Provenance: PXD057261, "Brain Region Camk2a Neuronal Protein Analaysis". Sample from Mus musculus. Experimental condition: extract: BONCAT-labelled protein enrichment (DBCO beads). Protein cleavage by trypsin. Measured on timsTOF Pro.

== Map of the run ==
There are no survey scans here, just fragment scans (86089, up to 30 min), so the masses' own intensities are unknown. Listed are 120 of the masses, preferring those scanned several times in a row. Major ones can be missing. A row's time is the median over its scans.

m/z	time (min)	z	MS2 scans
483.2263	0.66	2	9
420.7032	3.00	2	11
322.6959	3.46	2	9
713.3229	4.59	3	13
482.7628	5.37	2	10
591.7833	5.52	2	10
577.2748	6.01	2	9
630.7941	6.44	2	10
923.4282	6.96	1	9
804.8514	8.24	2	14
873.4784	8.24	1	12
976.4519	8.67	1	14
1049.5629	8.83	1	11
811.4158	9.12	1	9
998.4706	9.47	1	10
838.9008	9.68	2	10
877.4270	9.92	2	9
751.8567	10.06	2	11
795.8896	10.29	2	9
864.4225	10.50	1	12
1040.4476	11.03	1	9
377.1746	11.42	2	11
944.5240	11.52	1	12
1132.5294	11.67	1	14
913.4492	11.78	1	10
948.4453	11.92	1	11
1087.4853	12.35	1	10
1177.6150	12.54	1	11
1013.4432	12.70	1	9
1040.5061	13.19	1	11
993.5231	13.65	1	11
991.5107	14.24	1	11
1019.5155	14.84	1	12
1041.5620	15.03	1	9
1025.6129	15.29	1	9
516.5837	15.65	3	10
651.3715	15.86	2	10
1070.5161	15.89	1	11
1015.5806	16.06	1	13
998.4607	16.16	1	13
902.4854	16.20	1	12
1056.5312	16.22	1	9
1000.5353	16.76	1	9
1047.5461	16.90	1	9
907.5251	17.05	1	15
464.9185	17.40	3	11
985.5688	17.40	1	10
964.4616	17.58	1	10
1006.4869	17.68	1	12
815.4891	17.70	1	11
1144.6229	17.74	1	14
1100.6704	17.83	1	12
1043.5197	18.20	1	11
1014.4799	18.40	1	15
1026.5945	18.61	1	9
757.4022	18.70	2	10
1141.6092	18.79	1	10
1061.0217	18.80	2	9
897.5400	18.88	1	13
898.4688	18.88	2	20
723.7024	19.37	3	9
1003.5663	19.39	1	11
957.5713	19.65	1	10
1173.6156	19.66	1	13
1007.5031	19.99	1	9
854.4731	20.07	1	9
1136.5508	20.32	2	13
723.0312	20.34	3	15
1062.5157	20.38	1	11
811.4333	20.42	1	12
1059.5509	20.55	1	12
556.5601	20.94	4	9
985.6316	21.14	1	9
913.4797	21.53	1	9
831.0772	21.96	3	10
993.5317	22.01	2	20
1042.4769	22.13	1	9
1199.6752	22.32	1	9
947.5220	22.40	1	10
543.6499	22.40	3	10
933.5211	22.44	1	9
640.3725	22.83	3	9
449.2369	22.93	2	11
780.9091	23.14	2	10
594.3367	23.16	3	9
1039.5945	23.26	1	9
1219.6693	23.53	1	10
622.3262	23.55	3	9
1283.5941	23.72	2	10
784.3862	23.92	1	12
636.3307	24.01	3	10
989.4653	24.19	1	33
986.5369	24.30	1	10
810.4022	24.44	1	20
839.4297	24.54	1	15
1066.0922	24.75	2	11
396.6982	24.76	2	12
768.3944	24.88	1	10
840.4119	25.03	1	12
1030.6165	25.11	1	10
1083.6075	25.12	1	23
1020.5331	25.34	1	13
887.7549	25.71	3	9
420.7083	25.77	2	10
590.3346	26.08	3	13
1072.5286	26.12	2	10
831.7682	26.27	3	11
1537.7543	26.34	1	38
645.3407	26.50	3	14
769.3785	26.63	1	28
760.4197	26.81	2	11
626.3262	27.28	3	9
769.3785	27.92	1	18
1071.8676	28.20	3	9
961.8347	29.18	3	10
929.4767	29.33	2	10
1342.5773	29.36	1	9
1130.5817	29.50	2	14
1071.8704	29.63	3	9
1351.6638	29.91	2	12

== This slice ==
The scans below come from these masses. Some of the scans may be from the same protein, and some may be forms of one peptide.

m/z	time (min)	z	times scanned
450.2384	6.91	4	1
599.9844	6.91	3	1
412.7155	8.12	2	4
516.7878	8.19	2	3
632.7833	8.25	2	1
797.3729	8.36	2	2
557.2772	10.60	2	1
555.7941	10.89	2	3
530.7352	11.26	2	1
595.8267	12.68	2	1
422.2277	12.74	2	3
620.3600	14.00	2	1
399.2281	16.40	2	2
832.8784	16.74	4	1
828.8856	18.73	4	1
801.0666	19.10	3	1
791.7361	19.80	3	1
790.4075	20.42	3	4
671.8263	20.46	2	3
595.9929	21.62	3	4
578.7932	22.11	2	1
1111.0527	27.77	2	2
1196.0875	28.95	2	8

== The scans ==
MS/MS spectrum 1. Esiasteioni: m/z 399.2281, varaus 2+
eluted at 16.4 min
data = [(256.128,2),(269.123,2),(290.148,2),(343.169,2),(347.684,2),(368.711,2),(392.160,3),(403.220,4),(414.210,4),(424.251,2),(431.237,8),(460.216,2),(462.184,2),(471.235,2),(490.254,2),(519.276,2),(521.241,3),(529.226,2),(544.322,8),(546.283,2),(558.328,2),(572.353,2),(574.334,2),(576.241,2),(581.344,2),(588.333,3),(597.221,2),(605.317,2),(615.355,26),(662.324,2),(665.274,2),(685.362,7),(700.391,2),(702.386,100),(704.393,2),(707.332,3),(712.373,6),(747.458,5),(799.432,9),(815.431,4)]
Peptide call: unknown

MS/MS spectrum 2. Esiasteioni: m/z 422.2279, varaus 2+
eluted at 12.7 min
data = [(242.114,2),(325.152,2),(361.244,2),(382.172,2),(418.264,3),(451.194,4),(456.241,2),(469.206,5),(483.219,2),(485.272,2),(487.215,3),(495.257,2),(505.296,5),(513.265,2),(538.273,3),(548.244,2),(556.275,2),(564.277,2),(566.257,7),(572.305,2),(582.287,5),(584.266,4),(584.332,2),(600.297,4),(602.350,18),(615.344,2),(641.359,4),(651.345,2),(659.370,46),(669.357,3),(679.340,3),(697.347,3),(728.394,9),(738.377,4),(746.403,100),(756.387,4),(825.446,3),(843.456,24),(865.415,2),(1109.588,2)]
Peptide call: PSGPSGTLK 0.90
Ions assigned: 242.114 = b3+, 361.244 = y3+, 418.264 = y4+, 456.241 = internal PSGTL, 483.219 = b6+, 505.296 = y5+, 556.275 = a7+, 566.257 = b7-H2O+, 584.266 = b7+, 602.350 = y6+, 641.359 = y7-H2O+, 659.370 = y7+, 669.357 = a8+, 679.340 = b8-H2O+, 697.347 = b8+, 728.394 = y8-H2O+, 746.403 = y8+, 843.456 = p+

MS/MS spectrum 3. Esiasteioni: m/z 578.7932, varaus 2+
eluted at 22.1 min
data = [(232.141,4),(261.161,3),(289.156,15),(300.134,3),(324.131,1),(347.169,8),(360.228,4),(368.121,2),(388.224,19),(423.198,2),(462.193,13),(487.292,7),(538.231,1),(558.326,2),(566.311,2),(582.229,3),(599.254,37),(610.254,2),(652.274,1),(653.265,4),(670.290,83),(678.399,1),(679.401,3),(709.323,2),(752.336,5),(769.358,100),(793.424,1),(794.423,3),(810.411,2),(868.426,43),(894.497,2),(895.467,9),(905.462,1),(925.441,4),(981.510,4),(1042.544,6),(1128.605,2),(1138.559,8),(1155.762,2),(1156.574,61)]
Peptide call: [+27.9949]-FLVVAHDDGR 0.85
Ions assigned: 232.141 = y2+, 261.161 = a2+, 289.156 = b2+, 300.134 = y5++, 324.131 = internal AHD, 347.169 = y3+, 360.228 = a3+, 368.121 = internal HDD, 388.224 = b3+, 423.198 = internal VAHD, 462.193 = y4+, 487.292 = b4+, 558.326 = b5+, 582.229 = y5-NH3+, 599.254 = y5+, 652.274 = y6-H2O+, 653.265 = y6-NH3+, 670.290 = y6+, 752.336 = y7-NH3+, 769.358 = y7+, 810.411 = b7+, 868.426 = y8+, 925.441 = b8+, 981.510 = y9+, 1156.574 = p+

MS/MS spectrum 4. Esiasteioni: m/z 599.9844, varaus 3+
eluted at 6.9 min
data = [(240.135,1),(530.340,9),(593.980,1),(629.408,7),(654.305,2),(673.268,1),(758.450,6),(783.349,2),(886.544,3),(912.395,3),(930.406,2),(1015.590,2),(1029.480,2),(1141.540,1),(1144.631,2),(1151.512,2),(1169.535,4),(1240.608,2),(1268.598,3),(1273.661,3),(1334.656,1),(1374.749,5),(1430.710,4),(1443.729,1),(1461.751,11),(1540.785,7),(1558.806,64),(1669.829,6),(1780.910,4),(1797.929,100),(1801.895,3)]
Peptide call: [-18.0106]-EKPSTEEEKEVGGLRK 0.75
Ions assigned: 240.135 = b2+, 530.340 = y5+, 593.980 = p-H2O+++, 629.408 = y6+, 654.305 = b6+, 673.268 = internal PSTEEE, 758.450 = y7+, 783.349 = b7+, 886.544 = y8+, 912.395 = b8+, 1015.590 = y9+, 1141.540 = a10+, 1144.631 = y10+, 1151.512 = b10-H2O+, 1169.535 = b10+, 1240.608 = a11+, 1268.598 = b11+, 1273.661 = y11+, 1443.729 = y13-H2O+, 1461.751 = y13+, 1540.785 = y14-H2O+, 1558.806 = y14+, 1797.929 = p+

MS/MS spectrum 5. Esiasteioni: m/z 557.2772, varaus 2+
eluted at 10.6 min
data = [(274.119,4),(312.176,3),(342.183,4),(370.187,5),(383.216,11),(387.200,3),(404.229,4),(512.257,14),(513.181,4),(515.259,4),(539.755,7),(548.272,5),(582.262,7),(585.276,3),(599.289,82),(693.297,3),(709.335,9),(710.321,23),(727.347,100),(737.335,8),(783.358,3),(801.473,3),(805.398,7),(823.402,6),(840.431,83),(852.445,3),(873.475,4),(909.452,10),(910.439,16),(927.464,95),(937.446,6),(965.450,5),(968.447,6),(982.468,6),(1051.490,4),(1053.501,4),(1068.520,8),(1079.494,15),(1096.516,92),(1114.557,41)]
Peptide call: WSLQSEAHR 0.99
Ions assigned: 274.119 = b2+, 312.176 = y2+, 383.216 = y3+, 387.200 = b3+, 512.257 = y4+, 515.259 = b4+, 548.272 = p-H2O++, 582.262 = y5-NH3+, 599.289 = y5+, 709.335 = y6-H2O+, 710.321 = y6-NH3+, 727.347 = y6+, 823.402 = y7-NH3+, 840.431 = y7+, 909.452 = y8-H2O+, 910.439 = y8-NH3+, 927.464 = y8+

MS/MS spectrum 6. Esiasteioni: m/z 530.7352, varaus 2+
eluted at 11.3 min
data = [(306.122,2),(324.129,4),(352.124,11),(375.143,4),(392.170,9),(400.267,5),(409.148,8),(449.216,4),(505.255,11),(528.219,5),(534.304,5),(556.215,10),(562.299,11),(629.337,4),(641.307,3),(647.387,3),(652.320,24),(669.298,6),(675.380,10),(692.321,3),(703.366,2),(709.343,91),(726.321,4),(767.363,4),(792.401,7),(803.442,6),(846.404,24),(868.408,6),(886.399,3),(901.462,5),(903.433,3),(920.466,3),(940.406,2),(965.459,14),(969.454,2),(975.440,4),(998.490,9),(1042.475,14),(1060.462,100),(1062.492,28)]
Peptide call: [+27.9949]-GEHGFIGC[+57.0215]R 0.85
Ions assigned: 324.129 = a3+, 352.124 = b3+, 375.143 = y3-NH3+, 392.170 = y3+, 409.148 = b4+, 505.255 = y4+, 528.219 = a5+, 556.215 = b5+, 641.307 = a6+, 652.320 = y5+, 669.298 = b6+, 692.321 = y6-NH3+, 709.343 = y6+, 726.321 = b7+, 846.404 = y7+, 975.440 = y8+, 1060.462 = p+

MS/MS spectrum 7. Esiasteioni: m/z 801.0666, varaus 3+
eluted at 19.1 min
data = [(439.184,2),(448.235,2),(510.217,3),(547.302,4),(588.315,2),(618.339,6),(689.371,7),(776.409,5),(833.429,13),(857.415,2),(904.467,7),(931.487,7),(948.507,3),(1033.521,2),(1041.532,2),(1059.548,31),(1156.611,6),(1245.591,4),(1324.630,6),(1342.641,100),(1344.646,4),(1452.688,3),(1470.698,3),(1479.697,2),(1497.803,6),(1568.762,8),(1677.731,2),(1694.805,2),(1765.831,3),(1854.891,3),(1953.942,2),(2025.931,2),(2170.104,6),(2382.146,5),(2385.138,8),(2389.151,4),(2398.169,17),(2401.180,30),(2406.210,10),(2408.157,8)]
Peptide call: KQIW[+31.9898]TLEQPPDEAGSAAVC[+57.0215]LR 0.85
Ions assigned: 439.184 = internal PPDE, 448.235 = y3+, 510.217 = internal PPDEA, 547.302 = y4+, 588.315 = b4+, 618.339 = y5+, 776.409 = y7+, 833.429 = y8+, 904.467 = y9+, 931.487 = b7+, 1033.521 = y10+, 1041.532 = b8-H2O+, 1059.548 = b8+, 1156.611 = b9+, 1245.591 = y12+, 1324.630 = y13-H2O+, 1342.641 = y13+, 1452.688 = y14-H2O+, 1470.698 = y14+, 1568.762 = b13+, 1694.805 = b15-H2O+, 1765.831 = b16-H2O+, 1854.891 = b17+, 1953.942 = b18+, 2401.180 = p+

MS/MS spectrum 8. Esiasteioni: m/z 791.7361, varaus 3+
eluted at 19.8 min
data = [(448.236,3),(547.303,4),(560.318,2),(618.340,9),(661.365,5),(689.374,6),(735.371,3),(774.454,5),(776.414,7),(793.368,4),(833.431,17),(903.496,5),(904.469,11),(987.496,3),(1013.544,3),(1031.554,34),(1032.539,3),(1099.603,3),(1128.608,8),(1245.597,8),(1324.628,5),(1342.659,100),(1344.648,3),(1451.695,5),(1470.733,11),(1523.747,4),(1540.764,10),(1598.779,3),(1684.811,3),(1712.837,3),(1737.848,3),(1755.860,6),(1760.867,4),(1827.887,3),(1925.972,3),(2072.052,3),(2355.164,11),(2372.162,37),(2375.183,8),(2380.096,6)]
Relative to scan 7, the neutral mass is about 27.99 Da lighter. Recurring here: that scan's y3+, y4+, y5+, y7+, y8+, y9+, y12+ and y13+. Moved by the same mass: that scan's b4+ to 560.318, b7+ to 903.496, b8+ to 1031.554, b9+ to 1128.608, b13+ to 1540.764.
Peptide call: KQIW[+3.9949]TLEQPPDEAGSAAVC[+57.0215]LR 0.85
Ions assigned: 448.236 = y3+, 547.303 = y4+, 560.318 = b4+, 618.340 = y5+, 661.365 = b5+, 689.374 = y6+, 735.371 = b12++, 774.454 = b6+, 776.414 = y7+, 833.431 = y8+, 903.496 = b7+, 904.469 = y9+, 1013.544 = b8-H2O+, 1031.554 = b8+, 1128.608 = b9+, 1245.597 = y12+, 1324.628 = y13-H2O+, 1342.659 = y13+, 1523.747 = b13-NH3+, 1540.764 = b13+, 1684.811 = b15+, 1712.837 = y16+, 1737.848 = b16-H2O+, 1755.860 = b16+, 1925.972 = b18+

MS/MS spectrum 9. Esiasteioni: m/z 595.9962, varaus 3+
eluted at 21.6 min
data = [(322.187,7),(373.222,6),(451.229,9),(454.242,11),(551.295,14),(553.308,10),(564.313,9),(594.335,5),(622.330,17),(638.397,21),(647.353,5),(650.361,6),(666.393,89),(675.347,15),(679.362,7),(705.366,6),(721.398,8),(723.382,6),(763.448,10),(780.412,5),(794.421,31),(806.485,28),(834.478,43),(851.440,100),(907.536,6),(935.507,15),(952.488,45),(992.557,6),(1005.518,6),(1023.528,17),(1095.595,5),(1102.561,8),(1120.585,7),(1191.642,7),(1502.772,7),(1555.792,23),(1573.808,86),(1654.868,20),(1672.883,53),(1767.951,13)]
Peptide call: LVARPEPATGFT[-18.0106]LEFR 0.90
Ions assigned: 322.187 = y2+, 373.222 = b7-H2O++, 451.229 = y3+, 454.242 = internal ARPE, 564.313 = y4+, 638.397 = a6+, 647.353 = y5+, 666.393 = b6+, 763.448 = b7+, 794.421 = y6+, 806.485 = a8+, 834.478 = b8+, 851.440 = y7+, 952.488 = y8+, 992.557 = b10+, 1005.518 = y9-H2O+, 1023.528 = y9+, 1102.561 = y10-H2O+, 1120.585 = y10+, 1502.772 = y13+, 1555.792 = y14-H2O+, 1573.808 = y14+, 1654.868 = y15-H2O+, 1672.883 = y15+

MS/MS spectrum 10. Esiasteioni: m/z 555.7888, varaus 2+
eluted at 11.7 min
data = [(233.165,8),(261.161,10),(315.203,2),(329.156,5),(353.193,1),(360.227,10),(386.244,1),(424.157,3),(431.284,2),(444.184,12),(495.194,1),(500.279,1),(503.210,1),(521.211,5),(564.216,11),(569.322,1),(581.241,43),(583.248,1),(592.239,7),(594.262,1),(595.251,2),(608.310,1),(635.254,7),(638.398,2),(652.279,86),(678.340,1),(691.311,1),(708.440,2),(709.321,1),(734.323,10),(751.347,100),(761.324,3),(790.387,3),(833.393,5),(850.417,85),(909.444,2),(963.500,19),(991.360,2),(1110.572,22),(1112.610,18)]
Peptide call: FLVVAHDD[-18.0106]GR 0.80; else FLVVAHD[-18.0106]DGR 0.05
Localization is not certain.
Ions assigned for the leading candidate: 233.165 = a2+, 261.161 = b2+, 329.156 = y3+, 360.227 = b3+, 444.184 = y4+, 564.216 = y5-NH3+, 581.241 = y5+, 635.254 = y6-NH3+, 652.279 = y6+, 734.323 = y7-NH3+, 751.347 = y7+, 833.393 = y8-NH3+, 850.417 = y8+, 963.500 = y9+, 1110.572 = p+

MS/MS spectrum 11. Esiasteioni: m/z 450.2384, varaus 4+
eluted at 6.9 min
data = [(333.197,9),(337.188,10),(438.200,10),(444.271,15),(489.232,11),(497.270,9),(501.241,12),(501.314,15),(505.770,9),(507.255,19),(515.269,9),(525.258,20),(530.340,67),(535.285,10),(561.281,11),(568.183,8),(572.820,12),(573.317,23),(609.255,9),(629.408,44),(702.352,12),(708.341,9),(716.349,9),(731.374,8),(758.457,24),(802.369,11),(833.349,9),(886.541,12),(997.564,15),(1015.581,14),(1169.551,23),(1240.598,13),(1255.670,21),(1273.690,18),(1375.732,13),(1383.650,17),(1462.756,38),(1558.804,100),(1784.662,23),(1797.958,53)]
Peptide call: [-18.0106]-EKPSTEEEKEVGGLRK 0.75
Ions assigned: 337.188 = b3+, 497.270 = a5+, 507.255 = b5-H2O+, 525.258 = b5+, 530.340 = y5+, 572.820 = y10++, 629.408 = y6+, 731.374 = y13++, 758.457 = y7+, 886.541 = y8+, 997.564 = y9-H2O+, 1015.581 = y9+, 1169.551 = b10+, 1255.670 = y11-H2O+, 1273.690 = y11+, 1558.804 = y14+

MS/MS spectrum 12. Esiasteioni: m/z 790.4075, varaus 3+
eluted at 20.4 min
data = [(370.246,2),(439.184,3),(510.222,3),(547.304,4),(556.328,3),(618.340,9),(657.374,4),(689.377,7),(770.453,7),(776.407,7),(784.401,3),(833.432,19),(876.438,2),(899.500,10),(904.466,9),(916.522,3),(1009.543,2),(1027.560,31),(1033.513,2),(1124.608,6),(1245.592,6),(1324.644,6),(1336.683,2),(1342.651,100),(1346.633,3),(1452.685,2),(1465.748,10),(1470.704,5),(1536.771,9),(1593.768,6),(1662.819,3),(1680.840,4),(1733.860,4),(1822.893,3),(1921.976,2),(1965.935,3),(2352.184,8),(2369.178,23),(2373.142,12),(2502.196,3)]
Against scan 8, this peptide measures about 3.99 Da lighter. Shared peaks include scan 8's y4+, y5+, y6+, y7+, y8+, y9+, y12+ and y13+. Shifted by that mass: scan 8's b4+ to 556.328, b5+ to 657.374, b6+ to 770.453, b7+ to 899.500, b8+ to 1027.560.
Peptide call: KQIWTLEQPPDEAGSAAVC[+57.0215]LR 0.99
Ions assigned: 370.246 = b3+, 439.184 = internal PPDE, 510.222 = internal PPDEA, 547.304 = y4+, 556.328 = b4+, 618.340 = y5+, 657.374 = b5+, 689.377 = y6+, 770.453 = b6+, 776.407 = y7+, 784.401 = p-H2O+++, 833.432 = y8+, 876.438 = b16++, 899.500 = b7+, 904.466 = y9+, 1009.543 = b8-H2O+, 1027.560 = b8+, 1033.513 = y10+, 1124.608 = b9+, 1245.592 = y12+, 1324.644 = y13-H2O+, 1336.683 = b11+, 1342.651 = y13+, 1452.685 = y14-H2O+, 1465.748 = b12+, 1470.704 = y14+, 1536.771 = b13+, 1593.768 = b14+, 1662.819 = b15-H2O+, 1680.840 = b15+, 1733.860 = b16-H2O+, 1822.893 = b17+, 1921.976 = b18+

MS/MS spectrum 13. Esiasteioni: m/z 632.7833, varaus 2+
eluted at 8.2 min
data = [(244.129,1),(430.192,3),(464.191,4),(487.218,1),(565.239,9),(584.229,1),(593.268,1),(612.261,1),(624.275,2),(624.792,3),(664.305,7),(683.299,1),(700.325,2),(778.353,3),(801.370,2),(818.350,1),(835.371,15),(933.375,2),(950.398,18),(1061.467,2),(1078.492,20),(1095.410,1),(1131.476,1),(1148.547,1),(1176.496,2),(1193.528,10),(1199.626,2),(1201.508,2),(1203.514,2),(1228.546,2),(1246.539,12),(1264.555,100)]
Peptide call: ADKDGNVTC[+57.0215]ER 0.99
Ions assigned: 244.129 = internal DK, 430.192 = b4+, 464.191 = y3+, 487.218 = b5+, 565.239 = y4+, 584.229 = b6-NH3+, 664.305 = y5+, 683.299 = b7-NH3+, 700.325 = b7+, 778.353 = y6+, 801.370 = b8+, 818.350 = y7-NH3+, 835.371 = y7+, 933.375 = y8-NH3+, 950.398 = y8+, 1061.467 = y9-NH3+, 1078.492 = y9+, 1176.496 = y10-NH3+, 1193.528 = y10+, 1264.555 = p+

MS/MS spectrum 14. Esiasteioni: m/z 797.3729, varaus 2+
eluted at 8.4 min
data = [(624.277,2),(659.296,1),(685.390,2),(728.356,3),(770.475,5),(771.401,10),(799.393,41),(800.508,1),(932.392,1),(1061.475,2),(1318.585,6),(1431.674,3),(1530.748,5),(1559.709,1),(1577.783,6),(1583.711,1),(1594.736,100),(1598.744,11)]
Peptide call: YLAAD[-18.0106]KDGNVTC[+57.0215]ER 0.15; else YLAADKD[-18.0106]GNVTC[+57.0215]ER 0.10; else YLAADKDGNVT[-18.0106]C[+57.0215]ER 0.10
Localization is not certain.
Ions assigned for the leading candidate: 659.296 = y12++, 932.392 = y8-H2O+, 1061.475 = y9-NH3+

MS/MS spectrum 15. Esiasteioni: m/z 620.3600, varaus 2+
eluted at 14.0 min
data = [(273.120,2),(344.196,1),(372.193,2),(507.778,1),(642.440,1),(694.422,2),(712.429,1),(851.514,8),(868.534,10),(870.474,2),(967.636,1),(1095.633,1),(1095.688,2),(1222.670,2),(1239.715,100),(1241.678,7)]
Peptide call: SGAGVPEVVLRR 0.90
Ions assigned: 273.120 = b4+, 372.193 = b5+, 642.440 = y5+, 851.514 = y7-NH3+, 868.534 = y7+, 1239.715 = p+

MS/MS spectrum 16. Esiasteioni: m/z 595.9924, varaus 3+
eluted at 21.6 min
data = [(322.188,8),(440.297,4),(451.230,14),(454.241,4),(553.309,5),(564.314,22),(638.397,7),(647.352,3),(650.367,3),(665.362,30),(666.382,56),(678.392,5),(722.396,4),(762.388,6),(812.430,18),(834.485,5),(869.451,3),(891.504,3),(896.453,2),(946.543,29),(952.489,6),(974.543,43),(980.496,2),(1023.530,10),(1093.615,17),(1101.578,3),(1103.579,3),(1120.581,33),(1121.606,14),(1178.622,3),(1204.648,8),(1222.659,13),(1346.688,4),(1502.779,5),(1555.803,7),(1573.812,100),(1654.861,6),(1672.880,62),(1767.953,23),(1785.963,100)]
The same precursor as scan 9 and at about the same time. A modification may sit on another residue here, which would move the fragments between the two sites. Shared peaks include that scan's y3+, y4+, y8+, y9+, y10+, y13+, y14+ and y15+.
Peptide call: LVARPEPAT[-18.0106]GFTLEFR 0.90
Ions assigned: 322.188 = y2+, 440.297 = b4+, 451.230 = y3+, 454.241 = internal ARPE, 564.314 = y4+, 647.352 = y5-H2O+, 665.362 = y5+, 812.430 = y6+, 834.485 = b8+, 869.451 = y7+, 946.543 = a10+, 952.489 = y8+, 974.543 = b10+, 1023.530 = y9+, 1093.615 = a11+, 1120.581 = y10+, 1121.606 = b11+, 1204.648 = b12-H2O+, 1222.659 = b12+, 1502.779 = y13+, 1555.803 = y14-H2O+, 1573.812 = y14+, 1654.861 = y15-H2O+, 1672.880 = y15+, 1785.963 = p+

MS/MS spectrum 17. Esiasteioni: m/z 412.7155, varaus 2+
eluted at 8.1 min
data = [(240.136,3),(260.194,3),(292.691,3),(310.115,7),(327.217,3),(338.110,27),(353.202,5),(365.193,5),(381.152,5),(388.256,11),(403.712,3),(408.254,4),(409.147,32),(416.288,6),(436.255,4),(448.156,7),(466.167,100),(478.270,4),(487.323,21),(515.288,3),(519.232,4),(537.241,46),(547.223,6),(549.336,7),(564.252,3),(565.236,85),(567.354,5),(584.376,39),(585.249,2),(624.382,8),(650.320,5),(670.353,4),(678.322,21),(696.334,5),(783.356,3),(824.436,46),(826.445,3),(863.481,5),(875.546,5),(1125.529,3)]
Peptide call: [+27.9949]-GDHAGVLK 0.80
Ions assigned: 260.194 = y2+, 310.115 = a3+, 338.110 = b3+, 365.193 = internal HAGV, 381.152 = a4+, 403.712 = p-H2O++, 409.147 = b4+, 416.288 = y4+, 448.156 = b5-H2O+, 466.167 = b5+, 487.323 = y5+, 537.241 = a6+, 547.223 = b6-H2O+, 565.236 = b6+, 624.382 = y6+, 678.322 = b7+

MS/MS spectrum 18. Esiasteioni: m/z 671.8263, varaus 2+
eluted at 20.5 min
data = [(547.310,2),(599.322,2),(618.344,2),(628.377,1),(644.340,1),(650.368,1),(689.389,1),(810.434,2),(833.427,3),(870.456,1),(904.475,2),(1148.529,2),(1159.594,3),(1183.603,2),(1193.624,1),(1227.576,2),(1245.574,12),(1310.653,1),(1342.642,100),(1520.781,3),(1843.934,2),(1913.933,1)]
Against scan 12, this peptide measures about 1026.56 Da lighter. Recurring here: that scan's y4+, y5+, y6+, y8+, y9+ and y12+.
Peptide call: PPDEAGSAAVC[+57.0215]LR 0.99
Ions assigned: 547.310 = y4+, 618.344 = y5+, 689.389 = y6+, 833.427 = y8+, 904.475 = y9+, 1148.529 = y11+, 1227.576 = y12-H2O+, 1245.574 = y12+

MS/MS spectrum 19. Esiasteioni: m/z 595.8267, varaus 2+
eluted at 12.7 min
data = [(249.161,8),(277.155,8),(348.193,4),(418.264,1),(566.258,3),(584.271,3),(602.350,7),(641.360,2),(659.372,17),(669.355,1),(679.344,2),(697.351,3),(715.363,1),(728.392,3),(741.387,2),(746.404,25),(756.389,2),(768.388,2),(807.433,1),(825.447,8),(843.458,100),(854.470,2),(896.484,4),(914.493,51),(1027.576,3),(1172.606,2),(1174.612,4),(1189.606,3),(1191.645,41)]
Compared with scan 2, this peptide measures about 347.20 Da heavier. Shared peaks include scan 2's y4+, y6+, y7+ and y8+.
Peptide call: YLAPSGPSGTLK 0.99
Ions assigned: 249.161 = a2+, 277.155 = b2+, 348.193 = b3+, 418.264 = y4+, 602.350 = y6+, 641.360 = y7-H2O+, 659.372 = y7+, 728.392 = y8-H2O+, 746.404 = y8+, 825.447 = y9-H2O+, 843.458 = y9+, 896.484 = y10-H2O+, 914.493 = y10+, 1027.576 = y11+

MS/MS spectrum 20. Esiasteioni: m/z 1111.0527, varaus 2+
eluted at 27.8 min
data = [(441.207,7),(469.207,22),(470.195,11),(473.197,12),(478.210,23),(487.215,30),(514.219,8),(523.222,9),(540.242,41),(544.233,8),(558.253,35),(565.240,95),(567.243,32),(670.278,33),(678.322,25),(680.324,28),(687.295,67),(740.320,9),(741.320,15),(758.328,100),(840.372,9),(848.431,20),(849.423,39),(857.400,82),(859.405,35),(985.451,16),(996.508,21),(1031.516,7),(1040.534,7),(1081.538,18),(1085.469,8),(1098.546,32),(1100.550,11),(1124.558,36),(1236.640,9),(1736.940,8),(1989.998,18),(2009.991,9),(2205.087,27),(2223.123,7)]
Peptide call: [+42.0106]-TANGTAEAVQIQFGLISC[+57.0215]GNK 0.99
Ions assigned: 469.207 = b5-H2O+, 478.210 = y4+, 487.215 = b5+, 540.242 = b6-H2O+, 558.253 = b6+, 565.240 = y5+, 678.322 = y6+, 687.295 = b7+, 740.320 = b8-H2O+, 758.328 = b8+, 840.372 = b9-NH3+, 848.431 = y8+, 857.400 = b9+, 985.451 = b10+, 1098.546 = b11+, 1236.640 = y11+

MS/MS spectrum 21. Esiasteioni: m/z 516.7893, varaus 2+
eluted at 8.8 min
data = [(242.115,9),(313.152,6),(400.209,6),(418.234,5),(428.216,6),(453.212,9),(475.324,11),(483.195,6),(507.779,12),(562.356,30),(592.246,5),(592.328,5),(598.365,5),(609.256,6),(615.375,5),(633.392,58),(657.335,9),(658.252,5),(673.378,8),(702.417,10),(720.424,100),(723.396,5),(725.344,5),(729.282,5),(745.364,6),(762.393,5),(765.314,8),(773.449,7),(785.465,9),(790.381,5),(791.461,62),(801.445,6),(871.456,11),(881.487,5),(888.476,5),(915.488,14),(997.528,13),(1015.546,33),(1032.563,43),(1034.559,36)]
Peptide call: [+27.9949]-VNASASSLKK 0.85
Ions assigned: 242.115 = b2+, 313.152 = b3+, 453.212 = b5-H2O+, 475.324 = y4+, 507.779 = p-H2O++, 562.356 = y5+, 615.375 = y6-H2O+, 633.392 = y6+, 702.417 = y7-H2O+, 720.424 = y7+, 773.449 = y8-H2O+, 791.461 = y8+, 888.476 = y9-NH3+, 1032.563 = p+

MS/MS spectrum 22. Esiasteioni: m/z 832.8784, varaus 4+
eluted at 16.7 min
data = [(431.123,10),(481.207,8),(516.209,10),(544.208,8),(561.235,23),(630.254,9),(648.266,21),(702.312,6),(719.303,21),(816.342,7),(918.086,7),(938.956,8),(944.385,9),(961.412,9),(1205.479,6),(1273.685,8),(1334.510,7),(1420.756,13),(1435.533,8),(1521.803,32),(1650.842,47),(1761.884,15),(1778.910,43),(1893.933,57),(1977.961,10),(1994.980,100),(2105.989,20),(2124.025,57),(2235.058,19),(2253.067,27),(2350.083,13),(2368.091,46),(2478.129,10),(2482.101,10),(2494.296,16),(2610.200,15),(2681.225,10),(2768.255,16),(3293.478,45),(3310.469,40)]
Peptide call: QGM[+15.9949]DLSANQDEETDQETFQLEIDRDTRK 0.90
Ions assigned: 431.123 = b4-NH3+, 544.208 = b5-NH3+, 561.235 = b5+, 630.254 = b6-H2O+, 648.266 = b6+, 719.303 = b7+, 938.956 = y15-NH3++, 944.385 = b9-NH3+, 961.412 = b9+, 1205.479 = b11+, 1273.685 = y10+, 1334.510 = b12+, 1420.756 = y11+, 1521.803 = y12+, 1650.842 = y13+, 1761.884 = y14-NH3+, 1778.910 = y14+, 1893.933 = y15+, 1977.961 = y16-NH3+, 1994.980 = y16+, 2124.025 = y17+, 2235.058 = y18-H2O+, 2253.067 = y18+, 2350.083 = y19-H2O+, 2368.091 = y19+, 2478.129 = y20-H2O+, 2610.200 = y21+, 2681.225 = y22+, 2768.255 = y23+

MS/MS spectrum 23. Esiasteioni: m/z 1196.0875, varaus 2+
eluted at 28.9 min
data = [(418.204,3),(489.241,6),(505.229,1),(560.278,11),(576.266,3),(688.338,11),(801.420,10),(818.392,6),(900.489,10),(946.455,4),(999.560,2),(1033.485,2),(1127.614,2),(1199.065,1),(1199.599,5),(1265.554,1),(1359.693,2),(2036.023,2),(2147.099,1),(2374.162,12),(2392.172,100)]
Peptide call: DELFALEQSC[+57.0215]AQVVLQAANER 0.99
Ions assigned: 418.204 = y3+, 489.241 = y4+, 505.229 = b4+, 560.278 = y5+, 576.266 = b5+, 688.338 = y6+, 801.420 = y7+, 818.392 = b7+, 900.489 = y8+, 946.455 = b8+, 999.560 = y9+, 1033.485 = b9+, 1127.614 = y10+, 2147.099 = y19+

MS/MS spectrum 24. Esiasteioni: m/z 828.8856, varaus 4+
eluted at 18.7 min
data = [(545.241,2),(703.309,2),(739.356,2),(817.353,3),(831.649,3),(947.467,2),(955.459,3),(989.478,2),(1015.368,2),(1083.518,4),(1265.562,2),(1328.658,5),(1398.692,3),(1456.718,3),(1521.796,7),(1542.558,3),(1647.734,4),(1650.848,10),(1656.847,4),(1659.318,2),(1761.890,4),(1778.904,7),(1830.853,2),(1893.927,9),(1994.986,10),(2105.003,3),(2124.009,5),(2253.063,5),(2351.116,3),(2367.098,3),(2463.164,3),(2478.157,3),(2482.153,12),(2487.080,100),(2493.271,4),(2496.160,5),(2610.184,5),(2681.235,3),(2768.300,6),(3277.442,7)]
Against scan 22, this peptide measures about 15.97 Da lighter. Recurring here: that scan's y14+, y15+, y16+, y17+, y18+, y21+, y22+ and y23+.
Peptide call: QGMDLSANQDEETDQETFQLEIDRDTRK 0.90
Ions assigned: 545.241 = b5+, 703.309 = b7+, 817.353 = b8+, 947.467 = y15++, 989.478 = y16-NH3++, 1521.796 = y12+, 1650.848 = y13+, 1761.890 = y14-NH3+, 1778.904 = y14+, 1893.927 = y15+, 1994.986 = y16+, 2124.009 = y17+, 2253.063 = y18+, 2478.157 = y20-H2O+, 2496.160 = y20+, 2610.184 = y21+, 2681.235 = y22+, 2768.300 = y23+

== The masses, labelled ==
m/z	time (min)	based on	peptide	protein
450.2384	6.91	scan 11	[-18.0106]-EKPSTEEEKEVGGLRK (uncertain)	Slc39a7, if the peptide is right
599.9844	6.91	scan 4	[-18.0106]-EKPSTEEEKEVGGLRK (uncertain)	Slc39a7, if the peptide is right
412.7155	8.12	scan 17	[+27.9949]-GDHAGVLK (uncertain)	Fscn1, if the peptide is right
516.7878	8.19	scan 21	[+27.9949]-VNASASSLKK	Fscn1
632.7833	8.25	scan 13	ADKDGNVTC[+57.0215]ER	Fscn1
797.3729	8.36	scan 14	YLAAD[-18.0106]KDGNVTC[+57.0215]ER (only a guess)	Fscn1, if the peptide is right
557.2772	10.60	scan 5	WSLQSEAHR	Fscn1
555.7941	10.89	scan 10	FLVVAHDD[-18.0106]GR (site uncertain)	Fscn1
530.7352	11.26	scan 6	[+27.9949]-GEHGFIGC[+57.0215]R	Fscn1
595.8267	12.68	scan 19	YLAPSGPSGTLK	Fscn1
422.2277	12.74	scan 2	PSGPSGTLK	Fscn1
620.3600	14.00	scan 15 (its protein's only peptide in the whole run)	SGAGVPEVVLRR	Ncstn (rests on one peptide)
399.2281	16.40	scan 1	unknown	-
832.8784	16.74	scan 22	QGM[+15.9949]DLSANQDEETDQETFQLEIDRDTRK	Fscn1
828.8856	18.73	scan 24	QGMDLSANQDEETDQETFQLEIDRDTRK	Fscn1
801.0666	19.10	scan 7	KQIW[+31.9898]TLEQPPDEAGSAAVC[+57.0215]LR	Fscn1
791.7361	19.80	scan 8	KQIW[+3.9949]TLEQPPDEAGSAAVC[+57.0215]LR	Fscn1
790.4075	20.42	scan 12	KQIWTLEQPPDEAGSAAVC[+57.0215]LR	Fscn1
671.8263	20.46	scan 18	PPDEAGSAAVC[+57.0215]LR	Fscn1
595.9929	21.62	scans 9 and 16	LVARPEPAT[-18.0106]GFTLEFR	Fscn1
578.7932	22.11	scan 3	[+27.9949]-FLVVAHDDGR	Fscn1
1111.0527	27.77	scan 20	[+42.0106]-TANGTAEAVQIQFGLISC[+57.0215]GNK	Fscn1
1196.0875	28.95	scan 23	DELFALEQSC[+57.0215]AQVVLQAANER	Fscn1

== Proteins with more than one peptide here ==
- Scans 2, 3, 5, 6, 7, 8, 9, 10, 12, 13, 16, 18, 19, 20, 21, 22, 23 and 24: 13 peptides of Fascin (Fscn1, Q61553). These scans cover residues 2-22, 33-63, 72-82, 91-109, 202-217, 230-241, 251-271, 277-304 and 390-398 of its 493 residues. Scans 14 and 17 may belong here too.